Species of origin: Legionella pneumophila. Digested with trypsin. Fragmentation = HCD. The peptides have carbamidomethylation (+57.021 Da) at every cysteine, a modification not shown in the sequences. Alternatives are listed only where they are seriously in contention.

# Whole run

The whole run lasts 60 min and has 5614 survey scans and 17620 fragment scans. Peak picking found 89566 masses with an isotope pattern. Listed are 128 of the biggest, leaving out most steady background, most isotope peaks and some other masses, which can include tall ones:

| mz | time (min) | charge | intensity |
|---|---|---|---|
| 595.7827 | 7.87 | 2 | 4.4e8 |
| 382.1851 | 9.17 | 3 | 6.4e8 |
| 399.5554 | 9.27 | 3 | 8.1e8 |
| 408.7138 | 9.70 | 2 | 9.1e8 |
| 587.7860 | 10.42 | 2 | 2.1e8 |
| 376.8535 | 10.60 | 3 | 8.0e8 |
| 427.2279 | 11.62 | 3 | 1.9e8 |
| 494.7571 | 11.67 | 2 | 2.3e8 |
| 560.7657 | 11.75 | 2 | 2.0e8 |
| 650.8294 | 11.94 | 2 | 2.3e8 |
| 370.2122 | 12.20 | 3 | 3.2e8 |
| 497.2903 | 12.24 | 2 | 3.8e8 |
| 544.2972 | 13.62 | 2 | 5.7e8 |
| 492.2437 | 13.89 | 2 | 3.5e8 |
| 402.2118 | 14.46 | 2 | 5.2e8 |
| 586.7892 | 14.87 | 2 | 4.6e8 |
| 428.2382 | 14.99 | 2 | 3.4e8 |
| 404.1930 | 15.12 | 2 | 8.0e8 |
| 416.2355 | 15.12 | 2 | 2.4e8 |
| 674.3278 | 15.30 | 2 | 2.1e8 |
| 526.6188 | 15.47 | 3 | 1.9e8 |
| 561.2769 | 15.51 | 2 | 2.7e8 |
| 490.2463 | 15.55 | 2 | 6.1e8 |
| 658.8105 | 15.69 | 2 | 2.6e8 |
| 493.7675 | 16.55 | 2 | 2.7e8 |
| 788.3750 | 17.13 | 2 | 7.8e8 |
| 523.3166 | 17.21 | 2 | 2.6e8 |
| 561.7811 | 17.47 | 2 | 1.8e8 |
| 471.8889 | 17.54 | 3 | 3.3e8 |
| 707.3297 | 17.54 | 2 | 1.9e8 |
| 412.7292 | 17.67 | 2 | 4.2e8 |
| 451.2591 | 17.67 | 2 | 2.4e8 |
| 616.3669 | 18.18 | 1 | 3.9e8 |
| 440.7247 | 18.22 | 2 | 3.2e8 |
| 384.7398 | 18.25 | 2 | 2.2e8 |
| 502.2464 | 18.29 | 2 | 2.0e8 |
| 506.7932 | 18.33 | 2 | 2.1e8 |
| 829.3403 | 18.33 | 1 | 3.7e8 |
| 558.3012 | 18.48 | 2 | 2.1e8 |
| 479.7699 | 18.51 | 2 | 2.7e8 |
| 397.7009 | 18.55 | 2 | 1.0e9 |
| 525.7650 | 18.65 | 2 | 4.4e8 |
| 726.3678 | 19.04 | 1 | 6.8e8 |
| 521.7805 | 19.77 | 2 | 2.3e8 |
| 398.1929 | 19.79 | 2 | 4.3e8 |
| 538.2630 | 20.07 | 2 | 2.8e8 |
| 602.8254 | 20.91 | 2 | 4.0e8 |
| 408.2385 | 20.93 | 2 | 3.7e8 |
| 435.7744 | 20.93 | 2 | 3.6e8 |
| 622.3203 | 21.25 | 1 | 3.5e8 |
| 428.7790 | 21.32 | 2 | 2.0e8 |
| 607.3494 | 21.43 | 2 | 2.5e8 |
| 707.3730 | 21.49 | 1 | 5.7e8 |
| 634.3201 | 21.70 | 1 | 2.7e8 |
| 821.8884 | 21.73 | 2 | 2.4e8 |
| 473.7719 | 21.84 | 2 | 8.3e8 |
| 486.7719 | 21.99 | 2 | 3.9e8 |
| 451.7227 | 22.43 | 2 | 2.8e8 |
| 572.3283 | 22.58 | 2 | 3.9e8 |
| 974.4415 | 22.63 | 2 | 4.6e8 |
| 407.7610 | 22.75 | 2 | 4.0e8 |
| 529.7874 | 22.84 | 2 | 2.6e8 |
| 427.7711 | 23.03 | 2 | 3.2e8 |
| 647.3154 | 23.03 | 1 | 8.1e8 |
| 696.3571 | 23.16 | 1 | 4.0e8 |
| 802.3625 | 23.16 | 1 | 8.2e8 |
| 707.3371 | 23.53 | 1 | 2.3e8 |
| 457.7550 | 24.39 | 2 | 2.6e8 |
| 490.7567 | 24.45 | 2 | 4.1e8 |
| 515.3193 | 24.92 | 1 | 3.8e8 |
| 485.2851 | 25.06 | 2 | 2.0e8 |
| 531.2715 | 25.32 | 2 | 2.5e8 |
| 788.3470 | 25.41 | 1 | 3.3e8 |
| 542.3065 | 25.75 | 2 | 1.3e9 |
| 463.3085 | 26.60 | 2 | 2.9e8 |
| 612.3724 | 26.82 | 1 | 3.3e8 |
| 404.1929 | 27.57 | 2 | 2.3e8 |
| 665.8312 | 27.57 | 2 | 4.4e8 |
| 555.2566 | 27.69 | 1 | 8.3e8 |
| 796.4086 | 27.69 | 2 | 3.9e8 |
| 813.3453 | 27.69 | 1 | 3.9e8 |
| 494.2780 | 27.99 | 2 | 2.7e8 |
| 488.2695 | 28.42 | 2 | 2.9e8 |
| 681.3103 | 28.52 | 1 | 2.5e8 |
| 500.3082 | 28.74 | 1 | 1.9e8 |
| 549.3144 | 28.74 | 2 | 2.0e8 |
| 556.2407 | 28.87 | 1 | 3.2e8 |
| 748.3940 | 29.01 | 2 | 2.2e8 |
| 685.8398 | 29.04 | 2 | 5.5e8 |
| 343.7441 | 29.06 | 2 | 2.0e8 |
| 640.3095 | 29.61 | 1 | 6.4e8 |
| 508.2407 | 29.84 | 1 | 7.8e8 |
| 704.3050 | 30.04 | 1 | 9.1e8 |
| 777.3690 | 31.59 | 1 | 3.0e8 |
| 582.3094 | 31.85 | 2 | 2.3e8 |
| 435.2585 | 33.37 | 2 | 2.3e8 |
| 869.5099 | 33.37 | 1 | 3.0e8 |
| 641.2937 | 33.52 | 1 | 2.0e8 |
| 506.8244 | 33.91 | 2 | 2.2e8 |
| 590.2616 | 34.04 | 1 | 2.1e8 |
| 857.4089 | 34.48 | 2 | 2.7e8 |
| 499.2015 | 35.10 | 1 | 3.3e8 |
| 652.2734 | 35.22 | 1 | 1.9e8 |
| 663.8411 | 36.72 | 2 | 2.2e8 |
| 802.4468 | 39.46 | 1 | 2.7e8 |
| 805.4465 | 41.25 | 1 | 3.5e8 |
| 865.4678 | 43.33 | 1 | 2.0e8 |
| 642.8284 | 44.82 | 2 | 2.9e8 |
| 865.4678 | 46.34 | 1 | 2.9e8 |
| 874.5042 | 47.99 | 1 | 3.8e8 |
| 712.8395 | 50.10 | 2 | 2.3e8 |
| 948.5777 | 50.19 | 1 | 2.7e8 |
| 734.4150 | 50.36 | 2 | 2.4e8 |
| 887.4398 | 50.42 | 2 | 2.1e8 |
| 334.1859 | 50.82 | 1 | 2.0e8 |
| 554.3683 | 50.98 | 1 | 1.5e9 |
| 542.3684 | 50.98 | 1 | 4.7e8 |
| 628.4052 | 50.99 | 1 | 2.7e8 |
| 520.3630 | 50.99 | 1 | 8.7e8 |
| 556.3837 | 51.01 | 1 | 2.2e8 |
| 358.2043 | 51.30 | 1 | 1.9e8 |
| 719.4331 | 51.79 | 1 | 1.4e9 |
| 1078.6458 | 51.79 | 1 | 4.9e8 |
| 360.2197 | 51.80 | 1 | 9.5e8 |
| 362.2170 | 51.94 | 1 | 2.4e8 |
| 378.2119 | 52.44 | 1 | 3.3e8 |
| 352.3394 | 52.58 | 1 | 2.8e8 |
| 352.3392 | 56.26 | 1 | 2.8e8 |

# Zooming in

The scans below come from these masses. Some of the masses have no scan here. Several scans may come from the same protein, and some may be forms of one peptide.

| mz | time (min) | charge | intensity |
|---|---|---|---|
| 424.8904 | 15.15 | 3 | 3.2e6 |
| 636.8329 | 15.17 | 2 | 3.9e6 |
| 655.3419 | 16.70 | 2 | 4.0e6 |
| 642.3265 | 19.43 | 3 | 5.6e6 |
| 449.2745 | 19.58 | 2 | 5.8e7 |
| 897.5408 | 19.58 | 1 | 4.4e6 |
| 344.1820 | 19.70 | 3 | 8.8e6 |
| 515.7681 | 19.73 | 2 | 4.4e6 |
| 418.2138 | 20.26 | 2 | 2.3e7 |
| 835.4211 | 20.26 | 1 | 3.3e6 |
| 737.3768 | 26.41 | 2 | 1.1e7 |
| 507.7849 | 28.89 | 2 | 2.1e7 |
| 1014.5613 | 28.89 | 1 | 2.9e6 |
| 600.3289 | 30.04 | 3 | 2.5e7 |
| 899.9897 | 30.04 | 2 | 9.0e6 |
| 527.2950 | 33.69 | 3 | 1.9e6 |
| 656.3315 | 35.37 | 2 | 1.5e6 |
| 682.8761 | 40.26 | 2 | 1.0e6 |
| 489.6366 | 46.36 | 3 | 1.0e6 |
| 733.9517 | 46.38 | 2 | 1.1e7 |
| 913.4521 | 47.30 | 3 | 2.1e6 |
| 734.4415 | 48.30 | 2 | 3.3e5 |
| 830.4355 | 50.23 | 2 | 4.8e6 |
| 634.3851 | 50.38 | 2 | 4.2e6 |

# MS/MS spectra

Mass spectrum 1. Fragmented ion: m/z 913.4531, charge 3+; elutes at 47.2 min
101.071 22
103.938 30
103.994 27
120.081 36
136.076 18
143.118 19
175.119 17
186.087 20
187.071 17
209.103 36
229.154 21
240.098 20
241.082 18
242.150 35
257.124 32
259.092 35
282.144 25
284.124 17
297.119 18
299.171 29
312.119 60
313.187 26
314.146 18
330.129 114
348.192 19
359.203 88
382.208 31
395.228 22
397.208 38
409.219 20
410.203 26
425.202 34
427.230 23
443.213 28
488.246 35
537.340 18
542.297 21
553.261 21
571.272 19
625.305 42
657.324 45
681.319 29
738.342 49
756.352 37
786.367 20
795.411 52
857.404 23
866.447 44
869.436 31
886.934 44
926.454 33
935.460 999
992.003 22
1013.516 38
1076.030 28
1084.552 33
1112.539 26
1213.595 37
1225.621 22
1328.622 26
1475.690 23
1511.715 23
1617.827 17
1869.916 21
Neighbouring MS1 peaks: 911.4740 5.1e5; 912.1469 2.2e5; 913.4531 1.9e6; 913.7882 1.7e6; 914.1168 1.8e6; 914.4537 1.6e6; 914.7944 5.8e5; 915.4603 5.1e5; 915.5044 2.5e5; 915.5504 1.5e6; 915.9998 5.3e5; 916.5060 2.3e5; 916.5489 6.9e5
ID: EEALQQGIPPSLFDEAFAGIHEPSR
Match confidence: 99%
Fragment matches: 101.071 imm Q; 120.081 imm F; 175.119 y1; 186.087 int(QG); 241.082 b2-H2O; 242.150 int(LQ); 257.124 int(QQ); 259.092 b2; 282.144 int(PPS); 299.171 int(QGI); 312.119 b3-H2O; 313.187 int(ALQ); 314.146 int(QQG); 330.129 b3; 348.192 int(SLF); 359.203 y3; 395.228 int(IPPS); 425.202 b4-H2O; 427.230 int(LQQG); 443.213 b4; 488.246 y4; 542.297 int(PPSLF); 553.261 b5-H2O; 571.272 b5; 625.305 y5; 657.324 int(PPSLFD); 681.319 b6-H2O; 738.342 y13++; 756.352 b7; 795.411 y7; 866.447 y8; 869.436 b8; 886.934 y16++; 926.454 y17-H2O++; 935.460 y17++; 992.003 y18++; 1013.516 y9; 1076.030 y20-NH3++; 1084.552 y10; 1213.595 y11; 1328.622 y12; 1475.690 y13; 1869.916 y17

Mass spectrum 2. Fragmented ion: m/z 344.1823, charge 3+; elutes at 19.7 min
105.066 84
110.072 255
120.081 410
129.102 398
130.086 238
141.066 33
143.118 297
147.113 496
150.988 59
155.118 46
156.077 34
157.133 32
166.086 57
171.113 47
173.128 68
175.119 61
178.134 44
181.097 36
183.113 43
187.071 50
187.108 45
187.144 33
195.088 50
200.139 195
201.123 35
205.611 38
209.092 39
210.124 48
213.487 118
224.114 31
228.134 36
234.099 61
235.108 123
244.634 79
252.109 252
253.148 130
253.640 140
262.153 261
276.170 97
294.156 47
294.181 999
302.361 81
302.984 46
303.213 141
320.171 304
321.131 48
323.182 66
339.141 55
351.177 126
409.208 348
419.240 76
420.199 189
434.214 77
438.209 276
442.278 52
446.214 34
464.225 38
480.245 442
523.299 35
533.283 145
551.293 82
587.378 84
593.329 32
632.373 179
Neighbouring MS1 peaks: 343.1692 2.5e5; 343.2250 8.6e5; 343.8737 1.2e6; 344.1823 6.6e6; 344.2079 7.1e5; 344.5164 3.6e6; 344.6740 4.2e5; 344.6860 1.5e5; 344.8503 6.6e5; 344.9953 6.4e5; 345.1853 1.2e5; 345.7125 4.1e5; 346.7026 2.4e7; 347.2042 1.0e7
ID: GGHVSLADFK
Match confidence: 99%
Fragment matches: 110.072 imm H; 120.081 imm F; 129.102 y1-H2O; 130.086 y1-NH3; 147.113 y1; 173.128 int(SL-CO); 183.113 int(SL-H2O); 187.071 int(AD); 187.108 int(VS); 195.088 int(GH); 201.123 int(SL); 224.114 a3; 234.099 b3-H2O; 252.109 b3; 276.170 y2-H2O; 294.156 int(GHV); 294.181 y2; 323.182 a4; 351.177 b4; 409.208 y3; 420.199 b5-H2O; 438.209 b5; 480.245 y4; 523.299 a6; 533.283 b6-H2O; 551.293 b6; 593.329 y5

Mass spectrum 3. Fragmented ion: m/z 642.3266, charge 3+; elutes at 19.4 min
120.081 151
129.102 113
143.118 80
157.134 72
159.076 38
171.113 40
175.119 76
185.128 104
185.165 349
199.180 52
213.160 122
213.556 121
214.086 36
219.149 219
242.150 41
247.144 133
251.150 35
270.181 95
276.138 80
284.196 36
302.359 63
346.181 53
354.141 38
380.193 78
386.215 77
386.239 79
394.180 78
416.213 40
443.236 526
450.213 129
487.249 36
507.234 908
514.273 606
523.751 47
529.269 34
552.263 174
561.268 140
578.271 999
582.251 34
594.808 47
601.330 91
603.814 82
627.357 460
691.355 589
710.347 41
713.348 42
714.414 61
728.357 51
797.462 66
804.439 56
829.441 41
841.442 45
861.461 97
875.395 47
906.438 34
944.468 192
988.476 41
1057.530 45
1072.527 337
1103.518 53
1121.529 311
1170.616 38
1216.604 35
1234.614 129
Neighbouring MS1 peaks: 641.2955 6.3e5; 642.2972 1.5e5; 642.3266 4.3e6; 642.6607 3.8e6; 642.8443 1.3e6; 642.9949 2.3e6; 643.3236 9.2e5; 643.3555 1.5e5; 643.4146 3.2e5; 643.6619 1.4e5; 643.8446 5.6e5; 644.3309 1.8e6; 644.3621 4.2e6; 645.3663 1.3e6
ID: VFM[Oxidation]KPASEGTGIIAGGAM[Oxidation]R
Match confidence: 99%
Fragment matches: 120.081 imm F; 143.118 int(GI-CO); 157.134 int(IA-CO); 159.076 int(AS); 171.113 int(GI); 175.119 y1; 185.128 int(IA); 219.149 a2; 242.150 int(IAG); 247.144 b2; 276.138 int(M[Oxidation]K); 284.196 int(GII); 346.181 y7++; 380.193 b7-H2O++; 386.215 y4-CH4SO; 394.180 b3; 443.236 y5-CH4SO; 450.213 y4; 507.234 y5; 514.273 y6-CH4SO; 523.751 b10-H2O++; 552.263 b11-H2O++; 561.268 b11++; 578.271 y6; 627.357 y7-CH4SO; 691.355 y7; 797.462 y9-CH4SO; 804.439 y8; 861.461 y9; 906.438 b8; 1057.530 b11-CH4SO; 1103.518 b11-H2O; 1121.529 b11; 1170.616 b12-CH4SO; 1216.604 b12-H2O; 1234.614 b12

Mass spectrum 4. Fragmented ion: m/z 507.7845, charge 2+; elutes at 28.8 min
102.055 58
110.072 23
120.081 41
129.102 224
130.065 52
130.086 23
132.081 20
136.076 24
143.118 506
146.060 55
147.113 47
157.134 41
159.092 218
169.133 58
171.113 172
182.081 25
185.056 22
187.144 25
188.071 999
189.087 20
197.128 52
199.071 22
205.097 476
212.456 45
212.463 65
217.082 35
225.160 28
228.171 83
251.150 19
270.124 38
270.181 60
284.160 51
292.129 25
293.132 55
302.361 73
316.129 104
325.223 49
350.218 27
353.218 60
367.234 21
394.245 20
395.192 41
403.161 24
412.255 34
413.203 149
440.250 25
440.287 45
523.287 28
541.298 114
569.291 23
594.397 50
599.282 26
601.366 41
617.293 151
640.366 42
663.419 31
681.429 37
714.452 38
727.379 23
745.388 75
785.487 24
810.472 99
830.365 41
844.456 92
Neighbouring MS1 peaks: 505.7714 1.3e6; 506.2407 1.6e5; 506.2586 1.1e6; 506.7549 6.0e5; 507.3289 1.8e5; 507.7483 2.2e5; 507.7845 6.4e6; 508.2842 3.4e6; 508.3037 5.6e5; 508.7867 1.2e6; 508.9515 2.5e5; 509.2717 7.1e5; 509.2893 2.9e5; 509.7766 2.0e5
ID: GIVKPVSEW
Match confidence: 99%
Fragment matches: 102.055 imm E; 143.118 a2; 159.092 imm W; 169.133 int(PV-CO); 171.113 b2; 189.087 int(SE-CO); 197.128 int(PV); 199.071 int(SE-H2O); 205.097 y1; 217.082 int(SE); 228.171 int(VK); 270.181 b3; 284.160 int(PVS); 316.129 y2-H2O; 325.223 int(VKP); 403.161 y3-H2O; 412.255 int(KPVS); 413.203 int(PVSE); 594.397 b6; 599.282 y5-H2O; 617.293 y5; 663.419 b7-H2O; 681.429 b7; 727.379 y6-H2O; 745.388 y6; 810.472 b8; 844.456 y7

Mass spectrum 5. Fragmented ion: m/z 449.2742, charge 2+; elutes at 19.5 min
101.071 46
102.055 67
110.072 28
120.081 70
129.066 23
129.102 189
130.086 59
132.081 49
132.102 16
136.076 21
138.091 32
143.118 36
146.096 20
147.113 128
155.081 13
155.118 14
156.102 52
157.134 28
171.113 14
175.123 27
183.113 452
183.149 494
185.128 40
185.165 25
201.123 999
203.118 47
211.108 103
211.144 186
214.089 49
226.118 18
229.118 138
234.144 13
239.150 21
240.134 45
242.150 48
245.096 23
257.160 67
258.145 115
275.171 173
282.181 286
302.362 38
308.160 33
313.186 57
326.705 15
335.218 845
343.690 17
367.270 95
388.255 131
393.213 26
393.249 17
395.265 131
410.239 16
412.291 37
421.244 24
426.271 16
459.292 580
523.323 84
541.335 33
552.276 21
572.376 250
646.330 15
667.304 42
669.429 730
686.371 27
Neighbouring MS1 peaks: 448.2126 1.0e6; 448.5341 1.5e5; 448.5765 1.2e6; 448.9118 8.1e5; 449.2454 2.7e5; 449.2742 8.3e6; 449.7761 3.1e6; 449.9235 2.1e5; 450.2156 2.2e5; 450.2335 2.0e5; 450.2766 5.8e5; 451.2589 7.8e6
ID: EVPIAIQK
Match confidence: 99%
Fragment matches: 101.071 imm Q; 102.055 a1; 129.102 y1-H2O; 130.086 y1-NH3; 147.113 y1; 157.134 int(IA-CO); 183.149 int(PI-CO); 185.128 int(IA); 201.123 a2; 211.108 b2-H2O; 211.144 int(PI); 229.118 b2; 242.150 int(IQ); 257.160 y2-H2O; 258.145 y2-NH3; 275.171 y2; 282.181 int(PIA); 308.160 b3-H2O; 313.186 int(AIQ); 326.705 y6-NH3++; 335.218 y6++; 388.255 y3; 395.265 int(PIAI); 421.244 b4-H2O; 426.271 int(IAIQ); 459.292 y4; 523.323 int(PIAIQ); 572.376 y5; 669.429 y6

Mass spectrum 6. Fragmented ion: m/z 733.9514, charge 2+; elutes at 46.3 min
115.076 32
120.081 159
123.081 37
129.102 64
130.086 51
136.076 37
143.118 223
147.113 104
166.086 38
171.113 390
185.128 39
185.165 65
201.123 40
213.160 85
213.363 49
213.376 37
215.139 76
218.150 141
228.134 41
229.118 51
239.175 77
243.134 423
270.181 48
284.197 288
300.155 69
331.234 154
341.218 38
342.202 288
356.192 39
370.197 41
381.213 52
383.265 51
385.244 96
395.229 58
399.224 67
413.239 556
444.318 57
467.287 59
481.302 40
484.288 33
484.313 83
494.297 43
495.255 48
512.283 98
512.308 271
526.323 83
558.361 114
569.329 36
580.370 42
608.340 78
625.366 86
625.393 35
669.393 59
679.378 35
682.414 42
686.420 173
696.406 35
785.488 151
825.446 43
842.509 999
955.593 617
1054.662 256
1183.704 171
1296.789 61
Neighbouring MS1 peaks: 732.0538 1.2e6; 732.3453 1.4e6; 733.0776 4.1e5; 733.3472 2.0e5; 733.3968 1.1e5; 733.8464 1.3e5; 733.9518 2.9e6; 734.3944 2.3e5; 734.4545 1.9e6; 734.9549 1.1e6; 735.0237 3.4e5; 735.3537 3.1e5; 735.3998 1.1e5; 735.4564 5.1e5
ID: AVLEVLGVQNILAK
Match confidence: 99%
Fragment matches: 129.102 y1-H2O; 130.086 y1-NH3; 143.118 a2; 147.113 y1; 171.113 b2; 185.128 int(LA); 185.165 int(VL-CO); 201.123 y2-NH3; 213.160 int(VL); 215.139 int(LE-CO); 218.150 y2; 228.134 int(VQ); 229.118 int(EV); 243.134 int(LE); 270.181 int(VLG); 284.197 b3; 331.234 y3; 341.218 int(NIL); 342.202 int(VLE); 356.192 int(QNI); 385.244 a4; 395.229 b4-H2O; 399.224 int(EVLG); 413.239 b4; 444.318 y4; 484.313 a5; 494.297 b5-H2O; 512.308 b5; 558.361 y5; 625.393 b6; 669.393 y6-NH3; 682.414 b7; 686.420 y6; 785.488 y7; 842.509 y8; 955.593 y9; 1054.662 y10; 1183.704 y11; 1296.789 y12

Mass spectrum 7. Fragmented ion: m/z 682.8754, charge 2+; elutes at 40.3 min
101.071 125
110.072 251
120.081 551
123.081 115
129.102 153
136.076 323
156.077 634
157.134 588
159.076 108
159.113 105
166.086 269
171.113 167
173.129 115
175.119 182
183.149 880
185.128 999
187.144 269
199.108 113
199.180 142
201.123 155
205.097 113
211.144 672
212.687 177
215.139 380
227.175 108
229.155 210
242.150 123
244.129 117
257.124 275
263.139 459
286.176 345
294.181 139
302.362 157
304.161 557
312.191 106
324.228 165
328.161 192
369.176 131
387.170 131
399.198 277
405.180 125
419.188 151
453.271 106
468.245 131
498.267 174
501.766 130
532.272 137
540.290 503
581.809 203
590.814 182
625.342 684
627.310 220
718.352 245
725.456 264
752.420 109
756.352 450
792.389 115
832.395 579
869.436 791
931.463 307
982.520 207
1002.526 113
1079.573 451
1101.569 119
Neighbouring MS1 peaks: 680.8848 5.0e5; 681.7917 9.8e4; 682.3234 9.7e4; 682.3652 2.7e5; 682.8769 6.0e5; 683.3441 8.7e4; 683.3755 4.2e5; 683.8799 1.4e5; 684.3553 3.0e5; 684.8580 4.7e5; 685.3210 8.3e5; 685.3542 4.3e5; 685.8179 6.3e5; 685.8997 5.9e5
ID: ALTPILEEVAATH
Match confidence: 99%
Fragment matches: 110.072 imm H; 156.077 y1; 157.134 a2; 185.128 b2; 242.150 int(VAA); 244.129 int(AAT); 257.124 y2; 286.176 b3; 294.181 int(LTP-H2O); 312.191 int(LTP); 324.228 int(PIL); 328.161 y3; 399.198 y4; 453.271 int(PILE); 498.267 y5; 540.290 y10++; 581.809 y11-H2O++; 590.814 y11++; 627.310 y6; 756.352 y7; 869.436 y8; 982.520 y9; 1079.573 y10

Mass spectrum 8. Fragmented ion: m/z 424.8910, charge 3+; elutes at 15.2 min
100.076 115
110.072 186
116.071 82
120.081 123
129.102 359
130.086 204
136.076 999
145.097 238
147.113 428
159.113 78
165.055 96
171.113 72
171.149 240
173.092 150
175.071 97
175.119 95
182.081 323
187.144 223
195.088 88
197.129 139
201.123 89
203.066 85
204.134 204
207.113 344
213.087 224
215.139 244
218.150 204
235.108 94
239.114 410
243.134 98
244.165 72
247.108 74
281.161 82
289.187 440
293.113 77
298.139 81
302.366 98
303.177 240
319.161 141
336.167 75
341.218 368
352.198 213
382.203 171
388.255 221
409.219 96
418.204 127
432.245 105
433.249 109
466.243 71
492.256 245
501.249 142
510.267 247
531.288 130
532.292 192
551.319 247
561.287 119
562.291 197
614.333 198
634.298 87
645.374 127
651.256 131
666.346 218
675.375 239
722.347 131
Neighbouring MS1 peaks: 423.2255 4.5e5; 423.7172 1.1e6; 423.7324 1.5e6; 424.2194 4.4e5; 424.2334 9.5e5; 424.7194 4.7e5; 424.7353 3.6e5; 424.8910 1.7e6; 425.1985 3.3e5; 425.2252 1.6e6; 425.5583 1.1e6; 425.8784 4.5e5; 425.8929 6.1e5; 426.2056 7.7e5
ID: THIGTPDYVAAK
Match confidence: 99%
Fragment matches: 110.072 imm H; 129.102 y1-H2O; 130.086 y1-NH3; 136.076 imm Y; 145.097 y3++; 147.113 y1; 171.113 int(IG); 201.123 y2-NH3; 213.087 int(PD); 218.150 y2; 239.114 b2; 289.187 y3; 352.198 b3; 382.203 y7++; 388.255 y4; 409.219 b4; 492.256 b5-H2O; 510.267 b5; 551.319 y5; 666.346 y6; 722.347 b7

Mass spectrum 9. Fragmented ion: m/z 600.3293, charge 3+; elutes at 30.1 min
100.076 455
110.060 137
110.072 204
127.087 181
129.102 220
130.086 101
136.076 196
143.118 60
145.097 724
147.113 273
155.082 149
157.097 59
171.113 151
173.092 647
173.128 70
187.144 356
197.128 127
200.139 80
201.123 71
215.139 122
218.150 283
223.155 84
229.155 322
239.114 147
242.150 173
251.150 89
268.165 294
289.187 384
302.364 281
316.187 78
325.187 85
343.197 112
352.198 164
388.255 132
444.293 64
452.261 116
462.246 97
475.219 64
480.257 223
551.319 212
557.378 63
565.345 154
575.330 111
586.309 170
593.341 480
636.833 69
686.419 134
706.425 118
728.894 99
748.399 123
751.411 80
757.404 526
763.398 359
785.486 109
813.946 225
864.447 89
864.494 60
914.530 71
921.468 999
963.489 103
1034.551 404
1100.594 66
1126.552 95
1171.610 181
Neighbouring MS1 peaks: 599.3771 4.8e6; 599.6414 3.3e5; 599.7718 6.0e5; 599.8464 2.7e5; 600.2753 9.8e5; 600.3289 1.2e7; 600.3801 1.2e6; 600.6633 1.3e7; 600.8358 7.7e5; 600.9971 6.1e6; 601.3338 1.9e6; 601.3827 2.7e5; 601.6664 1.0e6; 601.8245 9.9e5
Against scan 8, this peptide measures about 526.31 Da heavier. The peaks in common include scan 8's y1, y2, y3, y3++, y4 and y5.
ID: ATIGALTHIGTPDYVAAK
Match confidence: 99%
Fragment matches: 110.072 imm H; 129.102 y1-H2O; 130.086 y1-NH3; 136.076 imm Y; 143.118 int(IG-CO); 145.097 y3++; 147.113 y1; 155.082 b2-H2O; 171.113 int(IG); 173.092 b2; 187.144 int(TI-CO); 197.128 int(TI-H2O); 200.139 y2-H2O; 201.123 y2-NH3; 215.139 int(TI); 218.150 y2; 223.155 int(HI-CO); 239.114 int(TH); 242.150 int(IGA); 251.150 int(HI); 268.165 b3-H2O; 289.187 y3; 325.187 b4-H2O; 343.197 b4; 352.198 int(LTH); 388.255 y4; 475.219 int(PDYV); 551.319 y5; 586.309 y11++; 636.833 y12++; 728.894 y14++; 748.399 y15-H2O++; 757.404 y15++; 763.398 y7; 813.946 y16++; 864.447 y8; 921.468 y9; 1034.551 y10; 1171.610 y11
Probably mixed in: VGEEVEIVGIR [z=2] - 157.097 b2; 444.293 y4; 557.378 y5; 686.419 y6; 785.486 y7; 914.530 y8; 1100.594 y10

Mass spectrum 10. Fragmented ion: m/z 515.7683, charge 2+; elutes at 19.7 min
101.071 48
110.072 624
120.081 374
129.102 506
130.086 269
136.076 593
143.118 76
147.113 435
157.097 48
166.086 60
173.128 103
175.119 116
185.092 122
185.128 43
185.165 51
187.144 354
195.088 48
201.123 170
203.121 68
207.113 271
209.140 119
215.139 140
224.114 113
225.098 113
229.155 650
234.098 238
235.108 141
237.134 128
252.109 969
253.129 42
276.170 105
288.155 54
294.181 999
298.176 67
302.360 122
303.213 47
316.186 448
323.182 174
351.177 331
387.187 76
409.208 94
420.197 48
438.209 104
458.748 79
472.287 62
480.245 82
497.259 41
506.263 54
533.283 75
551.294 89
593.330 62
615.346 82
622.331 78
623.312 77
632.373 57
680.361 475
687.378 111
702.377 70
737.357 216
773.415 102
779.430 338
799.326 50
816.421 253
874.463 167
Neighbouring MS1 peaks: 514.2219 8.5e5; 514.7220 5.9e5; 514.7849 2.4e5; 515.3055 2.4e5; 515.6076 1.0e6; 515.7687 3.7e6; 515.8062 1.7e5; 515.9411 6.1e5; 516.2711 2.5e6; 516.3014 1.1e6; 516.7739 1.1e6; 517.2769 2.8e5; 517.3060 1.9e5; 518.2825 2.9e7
Same neutral mass as scan 2, in a different charge state and at about the same time. Recurring here: that scan's b4, b5, b6, y1, y2, y3, y4 and y5.
ID: GGHVSLADFK
Match confidence: 99%
Fragment matches: 110.072 imm H; 120.081 imm F; 129.102 y1-H2O; 130.086 y1-NH3; 147.113 y1; 173.128 int(SL-CO); 185.128 int(LA); 195.088 int(GH); 201.123 int(SL); 209.140 int(HV-CO); 224.114 a3; 234.098 b3-H2O; 237.134 int(HV); 252.109 b3; 276.170 y2-H2O; 294.181 y2; 323.182 a4; 351.177 b4; 387.187 int(SLAD); 409.208 y3; 420.197 b5-H2O; 438.209 b5; 458.748 y8++; 480.245 y4; 533.283 b6-H2O; 551.294 b6; 593.330 y5; 622.331 b7; 680.361 y6; 737.357 b8; 779.430 y7

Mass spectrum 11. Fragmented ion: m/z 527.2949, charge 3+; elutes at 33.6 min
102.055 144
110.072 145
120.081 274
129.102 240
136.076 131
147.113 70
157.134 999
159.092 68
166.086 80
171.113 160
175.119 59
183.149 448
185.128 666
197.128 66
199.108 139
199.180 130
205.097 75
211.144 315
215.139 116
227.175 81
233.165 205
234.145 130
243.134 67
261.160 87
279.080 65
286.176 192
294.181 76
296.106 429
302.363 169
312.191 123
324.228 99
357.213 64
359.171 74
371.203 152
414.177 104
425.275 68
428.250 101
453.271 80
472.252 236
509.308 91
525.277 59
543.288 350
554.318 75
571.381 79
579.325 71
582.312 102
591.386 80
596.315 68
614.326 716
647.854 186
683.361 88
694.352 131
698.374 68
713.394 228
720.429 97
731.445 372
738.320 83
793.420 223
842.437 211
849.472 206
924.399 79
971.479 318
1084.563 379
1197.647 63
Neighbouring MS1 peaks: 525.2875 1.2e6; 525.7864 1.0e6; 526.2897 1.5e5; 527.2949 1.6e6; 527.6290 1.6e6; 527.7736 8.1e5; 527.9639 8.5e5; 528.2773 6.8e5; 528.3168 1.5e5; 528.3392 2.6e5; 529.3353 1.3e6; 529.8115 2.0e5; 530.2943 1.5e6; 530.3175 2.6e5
Against scan 7, the neutral mass is about 215.13 Da heavier. Shared peaks include that scan's b2 and b3. Moved by the same mass: scan 7's y1 to 371.203 (y3 here), y2 to 472.252 (y4 here), y3 to 543.288 (y5 here), y4 to 614.326 (y6 here), y5 to 713.394 (y7 here).
ID: ALTPILEEVAATHSK
Match confidence: 99%
Fragment matches: 102.055 imm E; 110.072 imm H; 129.102 y1-H2O; 147.113 y1; 157.134 a2; 171.113 int(VA); 183.149 int(PI-CO); 185.128 b2; 197.128 int(LT-H2O); 199.108 int(TP); 199.180 int(IL-CO); 211.144 int(PI); 215.139 int(LT); 227.175 int(IL); 234.145 y2; 243.134 int(LE); 286.176 b3; 294.181 int(LTP-H2O); 312.191 int(LTP); 324.228 int(PIL); 371.203 y3; 425.275 int(LTPI); 453.271 int(PILE); 472.252 y4; 525.277 y5-H2O; 543.288 y5; 582.312 int(PILEE); 591.386 b6-H2O; 596.315 y6-H2O; 614.326 y6; 647.854 y12++; 698.374 y13++; 713.394 y7; 720.429 b7-H2O; 842.437 y8; 849.472 b8-H2O; 971.479 y9; 1084.563 y10; 1197.647 y11

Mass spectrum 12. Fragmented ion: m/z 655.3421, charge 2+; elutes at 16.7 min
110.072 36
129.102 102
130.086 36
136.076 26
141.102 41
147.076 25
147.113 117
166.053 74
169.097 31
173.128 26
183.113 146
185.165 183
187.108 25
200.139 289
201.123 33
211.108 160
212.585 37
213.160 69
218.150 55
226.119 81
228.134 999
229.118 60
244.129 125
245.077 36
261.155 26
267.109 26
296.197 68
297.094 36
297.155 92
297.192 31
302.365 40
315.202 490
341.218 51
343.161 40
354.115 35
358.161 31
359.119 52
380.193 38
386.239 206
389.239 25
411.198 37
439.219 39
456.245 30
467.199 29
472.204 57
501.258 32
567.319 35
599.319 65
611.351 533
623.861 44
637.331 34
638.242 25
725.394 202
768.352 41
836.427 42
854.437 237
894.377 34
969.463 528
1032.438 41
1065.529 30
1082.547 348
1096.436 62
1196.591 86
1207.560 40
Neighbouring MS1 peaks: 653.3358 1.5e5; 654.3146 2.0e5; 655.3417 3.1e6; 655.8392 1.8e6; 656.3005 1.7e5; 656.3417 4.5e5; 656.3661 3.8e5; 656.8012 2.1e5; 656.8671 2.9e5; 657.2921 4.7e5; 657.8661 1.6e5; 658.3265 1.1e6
ID: INIDENPQAPAK
Match confidence: 99%
Fragment matches: 129.102 y1-H2O; 130.086 y1-NH3; 141.102 int(AP-CO); 147.113 y1; 169.097 int(AP); 200.139 a2; 201.123 y2-NH3; 211.108 b2-NH3; 218.150 y2; 226.119 int(PQ); 228.134 b2; 229.118 int(ID); 245.077 int(DE); 297.155 int(PQA); 297.192 y3-H2O; 315.202 y3; 341.218 b3; 343.161 int(NID); 358.161 int(IDE); 359.119 int(DEN); 386.239 y4; 411.198 int(NPQA); 439.219 b4-NH3; 456.245 b4; 472.204 int(NIDE); 611.351 y6; 725.394 y7; 836.427 y8-H2O; 854.437 y8; 969.463 y9; 1065.529 y10-NH3; 1082.547 y10; 1196.591 y11

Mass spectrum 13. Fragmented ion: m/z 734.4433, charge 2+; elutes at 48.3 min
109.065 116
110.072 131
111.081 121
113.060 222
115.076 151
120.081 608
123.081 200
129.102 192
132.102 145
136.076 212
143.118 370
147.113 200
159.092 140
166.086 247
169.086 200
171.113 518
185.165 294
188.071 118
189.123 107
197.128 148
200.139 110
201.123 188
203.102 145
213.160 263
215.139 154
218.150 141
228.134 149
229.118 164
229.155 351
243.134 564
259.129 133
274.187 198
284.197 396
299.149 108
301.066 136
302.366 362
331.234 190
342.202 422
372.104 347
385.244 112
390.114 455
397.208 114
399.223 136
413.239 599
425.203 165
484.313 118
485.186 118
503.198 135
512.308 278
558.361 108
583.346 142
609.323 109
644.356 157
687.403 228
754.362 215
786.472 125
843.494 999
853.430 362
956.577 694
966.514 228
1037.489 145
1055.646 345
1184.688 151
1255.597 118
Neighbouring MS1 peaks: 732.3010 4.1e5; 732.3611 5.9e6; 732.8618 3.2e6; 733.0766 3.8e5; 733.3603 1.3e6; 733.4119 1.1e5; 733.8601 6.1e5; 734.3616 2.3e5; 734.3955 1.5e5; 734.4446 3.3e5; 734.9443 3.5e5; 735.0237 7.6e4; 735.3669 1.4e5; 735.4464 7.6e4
Relative to scan 6, this peptide measures about 0.98 Da heavier. Shared peaks include that scan's b2, b3, b4, b5, y1, y2, y3 and y5. Moved by the same mass: scan 6's y6 to 687.403, y7 to 786.472, y8 to 843.494, y9 to 956.577, y10 to 1055.646.
ID: AVLEVLGVQ[Deamidated]NILAK
Match confidence: 98%
Fragment matches: 129.102 y1-H2O; 143.118 a2; 147.113 y1; 171.113 b2; 200.139 y2-H2O; 201.123 y2-NH3; 218.150 y2; 284.197 b3; 331.234 y3; 342.202 int(VLE); 385.244 a4; 399.223 int(EVLG); 413.239 b4; 484.313 a5; 512.308 b5; 558.361 y5; 687.403 y6; 786.472 y7; 843.494 y8; 956.577 y9; 1055.646 y10; 1184.688 y11

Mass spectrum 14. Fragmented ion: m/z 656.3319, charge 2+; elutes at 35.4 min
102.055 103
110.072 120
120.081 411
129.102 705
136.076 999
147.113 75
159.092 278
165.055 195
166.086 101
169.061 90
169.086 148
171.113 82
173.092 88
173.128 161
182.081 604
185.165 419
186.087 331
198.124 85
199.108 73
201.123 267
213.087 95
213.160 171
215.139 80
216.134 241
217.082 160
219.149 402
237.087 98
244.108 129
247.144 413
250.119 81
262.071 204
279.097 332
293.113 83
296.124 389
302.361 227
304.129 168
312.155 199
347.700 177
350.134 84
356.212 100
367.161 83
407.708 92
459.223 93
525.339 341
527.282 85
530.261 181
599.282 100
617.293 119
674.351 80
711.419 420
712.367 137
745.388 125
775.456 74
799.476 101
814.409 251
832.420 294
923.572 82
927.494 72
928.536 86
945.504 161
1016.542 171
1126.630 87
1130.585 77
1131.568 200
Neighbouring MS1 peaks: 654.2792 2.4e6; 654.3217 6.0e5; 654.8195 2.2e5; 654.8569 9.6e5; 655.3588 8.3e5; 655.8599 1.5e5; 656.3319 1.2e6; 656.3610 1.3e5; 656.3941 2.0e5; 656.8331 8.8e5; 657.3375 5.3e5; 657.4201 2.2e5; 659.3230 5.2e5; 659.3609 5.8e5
ID: SKPDVFASIANY
Match confidence: 98%
Fragment matches: 120.081 imm F; 136.076 imm Y; 182.081 y1; 198.124 b2-H2O; 199.108 b2-NH3; 216.134 b2; 279.097 y2-NH3; 296.124 y2; 312.155 int(PDV); 350.134 y3-NH3; 367.161 y3; 407.708 b8-H2O++; 459.223 int(PDVF); 527.282 b5; 530.261 int(PDVFA); 617.293 int(PDVFAS); 674.351 b6; 745.388 b7; 814.409 b8-H2O; 832.420 b8; 927.494 b9-H2O; 945.504 b9; 1016.542 b10; 1130.585 b11

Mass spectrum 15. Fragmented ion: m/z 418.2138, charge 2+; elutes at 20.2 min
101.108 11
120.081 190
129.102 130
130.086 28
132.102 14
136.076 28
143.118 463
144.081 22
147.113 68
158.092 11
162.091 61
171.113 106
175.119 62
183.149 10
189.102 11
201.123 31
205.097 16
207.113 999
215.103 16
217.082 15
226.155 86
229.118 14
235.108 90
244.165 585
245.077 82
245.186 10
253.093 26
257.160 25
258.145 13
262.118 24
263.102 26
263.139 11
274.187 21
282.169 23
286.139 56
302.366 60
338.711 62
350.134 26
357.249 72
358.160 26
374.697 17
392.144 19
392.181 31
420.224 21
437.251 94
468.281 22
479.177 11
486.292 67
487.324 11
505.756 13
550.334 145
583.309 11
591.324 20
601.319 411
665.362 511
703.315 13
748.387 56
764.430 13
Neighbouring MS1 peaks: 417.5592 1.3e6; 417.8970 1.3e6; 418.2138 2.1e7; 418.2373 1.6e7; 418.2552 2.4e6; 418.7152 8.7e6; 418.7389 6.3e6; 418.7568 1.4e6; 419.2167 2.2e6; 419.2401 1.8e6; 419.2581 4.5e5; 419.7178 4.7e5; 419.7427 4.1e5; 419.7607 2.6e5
ID: SFDELPK
Match confidence: 99%
Fragment matches: 101.108 imm K; 120.081 imm F; 129.102 y1-H2O; 130.086 y1-NH3; 147.113 y1; 207.113 a2; 217.082 int(DE-CO); 226.155 y2-H2O; 235.108 b2; 244.165 y2; 245.077 int(DE); 263.102 int(FD); 350.134 b3; 357.249 y3; 358.160 int(DEL); 374.697 y6++; 392.144 int(FDE); 468.281 y4-H2O; 479.177 b4; 486.292 y4; 583.309 y5-H2O; 601.319 y5; 748.387 y6
Probably mixed in: AVDIYVR [z=2] - 171.113 b2; 175.119 y1; 274.187 y2; 286.139 b3; 437.251 y3; 550.334 y4; 665.362 y5; 764.430 y6

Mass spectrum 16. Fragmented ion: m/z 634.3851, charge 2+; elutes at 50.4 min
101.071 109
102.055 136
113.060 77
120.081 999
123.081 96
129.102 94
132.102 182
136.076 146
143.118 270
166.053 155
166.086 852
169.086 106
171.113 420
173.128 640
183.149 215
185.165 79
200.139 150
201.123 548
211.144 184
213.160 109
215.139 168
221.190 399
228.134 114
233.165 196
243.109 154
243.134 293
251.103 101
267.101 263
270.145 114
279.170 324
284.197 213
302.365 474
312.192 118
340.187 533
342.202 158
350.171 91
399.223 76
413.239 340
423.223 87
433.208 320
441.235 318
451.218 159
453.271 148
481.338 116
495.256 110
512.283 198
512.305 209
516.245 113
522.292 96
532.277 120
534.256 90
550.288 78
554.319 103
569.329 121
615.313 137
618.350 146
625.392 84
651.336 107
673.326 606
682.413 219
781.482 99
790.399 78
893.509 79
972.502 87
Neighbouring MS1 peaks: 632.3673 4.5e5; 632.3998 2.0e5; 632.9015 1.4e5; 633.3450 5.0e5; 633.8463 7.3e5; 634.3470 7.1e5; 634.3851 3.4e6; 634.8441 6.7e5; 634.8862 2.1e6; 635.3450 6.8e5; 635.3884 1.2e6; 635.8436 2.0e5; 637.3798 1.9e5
Relative to scan 6, the neutral mass is about 199.13 Da lighter. Recurring here: that scan's b2, b3, b4, b5, b6 and b7. Moved by the same mass: scan 6's y3 to 132.102 (y1 here).
ID: AVLEVLGVQNIL
Match confidence: 99%
Fragment matches: 101.071 imm Q; 102.055 imm E; 132.102 y1; 143.118 a2; 171.113 b2; 284.197 b3; 342.202 y3-NH3; 413.239 b4; 512.305 b5; 569.329 y5-NH3; 625.392 b6; 682.413 b7; 781.482 b8

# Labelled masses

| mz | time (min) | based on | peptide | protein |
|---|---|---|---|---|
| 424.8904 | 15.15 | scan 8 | THIGTPDYVAAK | rpsE |
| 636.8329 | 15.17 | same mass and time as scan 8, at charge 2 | THIGTPDYVAAK | rpsE |
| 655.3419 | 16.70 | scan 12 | INIDENPQAPAK | trxA |
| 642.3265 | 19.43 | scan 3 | VFM[Oxidation]KPASEGTGIIAGGAM[Oxidation]R | rpsE |
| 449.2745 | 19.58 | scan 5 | EVPIAIQK | rpsE |
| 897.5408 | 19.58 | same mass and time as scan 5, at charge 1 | EVPIAIQK | rpsE |
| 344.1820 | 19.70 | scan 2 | GGHVSLADFK | Lytic murein transglycosylase (A0AAN5TCH5) |
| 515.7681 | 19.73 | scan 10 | GGHVSLADFK | Lytic murein transglycosylase (A0AAN5TCH5) |
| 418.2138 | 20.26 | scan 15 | SFDELPK | rpsE |
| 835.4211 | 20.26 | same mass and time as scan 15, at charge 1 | SFDELPK | rpsE |
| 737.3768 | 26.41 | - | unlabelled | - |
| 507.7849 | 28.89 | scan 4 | GIVKPVSEW | Lytic murein transglycosylase (A0AAN5TCH5) |
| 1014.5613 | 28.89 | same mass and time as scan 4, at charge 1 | GIVKPVSEW | Lytic murein transglycosylase (A0AAN5TCH5) |
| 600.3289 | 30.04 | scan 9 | ATIGALTHIGTPDYVAAK | rpsE |
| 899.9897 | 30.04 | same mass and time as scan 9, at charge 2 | ATIGALTHIGTPDYVAAK | rpsE |
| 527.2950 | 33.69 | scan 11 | ALTPILEEVAATHSK | trxA |
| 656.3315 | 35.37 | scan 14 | SKPDVFASIANY | Lytic murein transglycosylase (A0AAN5TCH5) |
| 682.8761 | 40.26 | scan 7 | ALTPILEEVAATH | trxA |
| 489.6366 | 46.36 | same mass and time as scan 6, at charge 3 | AVLEVLGVQNILAK | rpsE |
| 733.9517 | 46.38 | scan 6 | AVLEVLGVQNILAK | rpsE |
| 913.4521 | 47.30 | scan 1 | EEALQQGIPPSLFDEAFAGIHEPSR | Lytic murein transglycosylase (A0AAN5TCH5) |
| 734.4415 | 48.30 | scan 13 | AVLEVLGVQ[Deamidated]NILAK | rpsE |
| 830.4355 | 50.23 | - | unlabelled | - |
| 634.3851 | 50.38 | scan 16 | AVLEVLGVQNIL | rpsE |

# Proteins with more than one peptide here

- Scans 1, 2, 4, 10 and 14: 4 peptides of Lytic murein transglycosylase (JBK99_16355, A0AAN5TCH5). These scans cover residues 38-62, 168-177, 212-223 and 253-261 of its 325 residues.
- Scans 3, 5, 6, 8, 9, 13, 15 and 16: 7 peptides of Small ribosomal subunit protein uS5 (rpsE, Q5ZYM6). These scans cover residues 2-8, 56-63, 95-127 and 140-157 of its 168 residues.
- Scans 7, 11 and 12: 3 peptides of Thioredoxin (trxA, A0A0C9PUY8). These scans cover residues 38-52 and 59-70 of its 108 residues.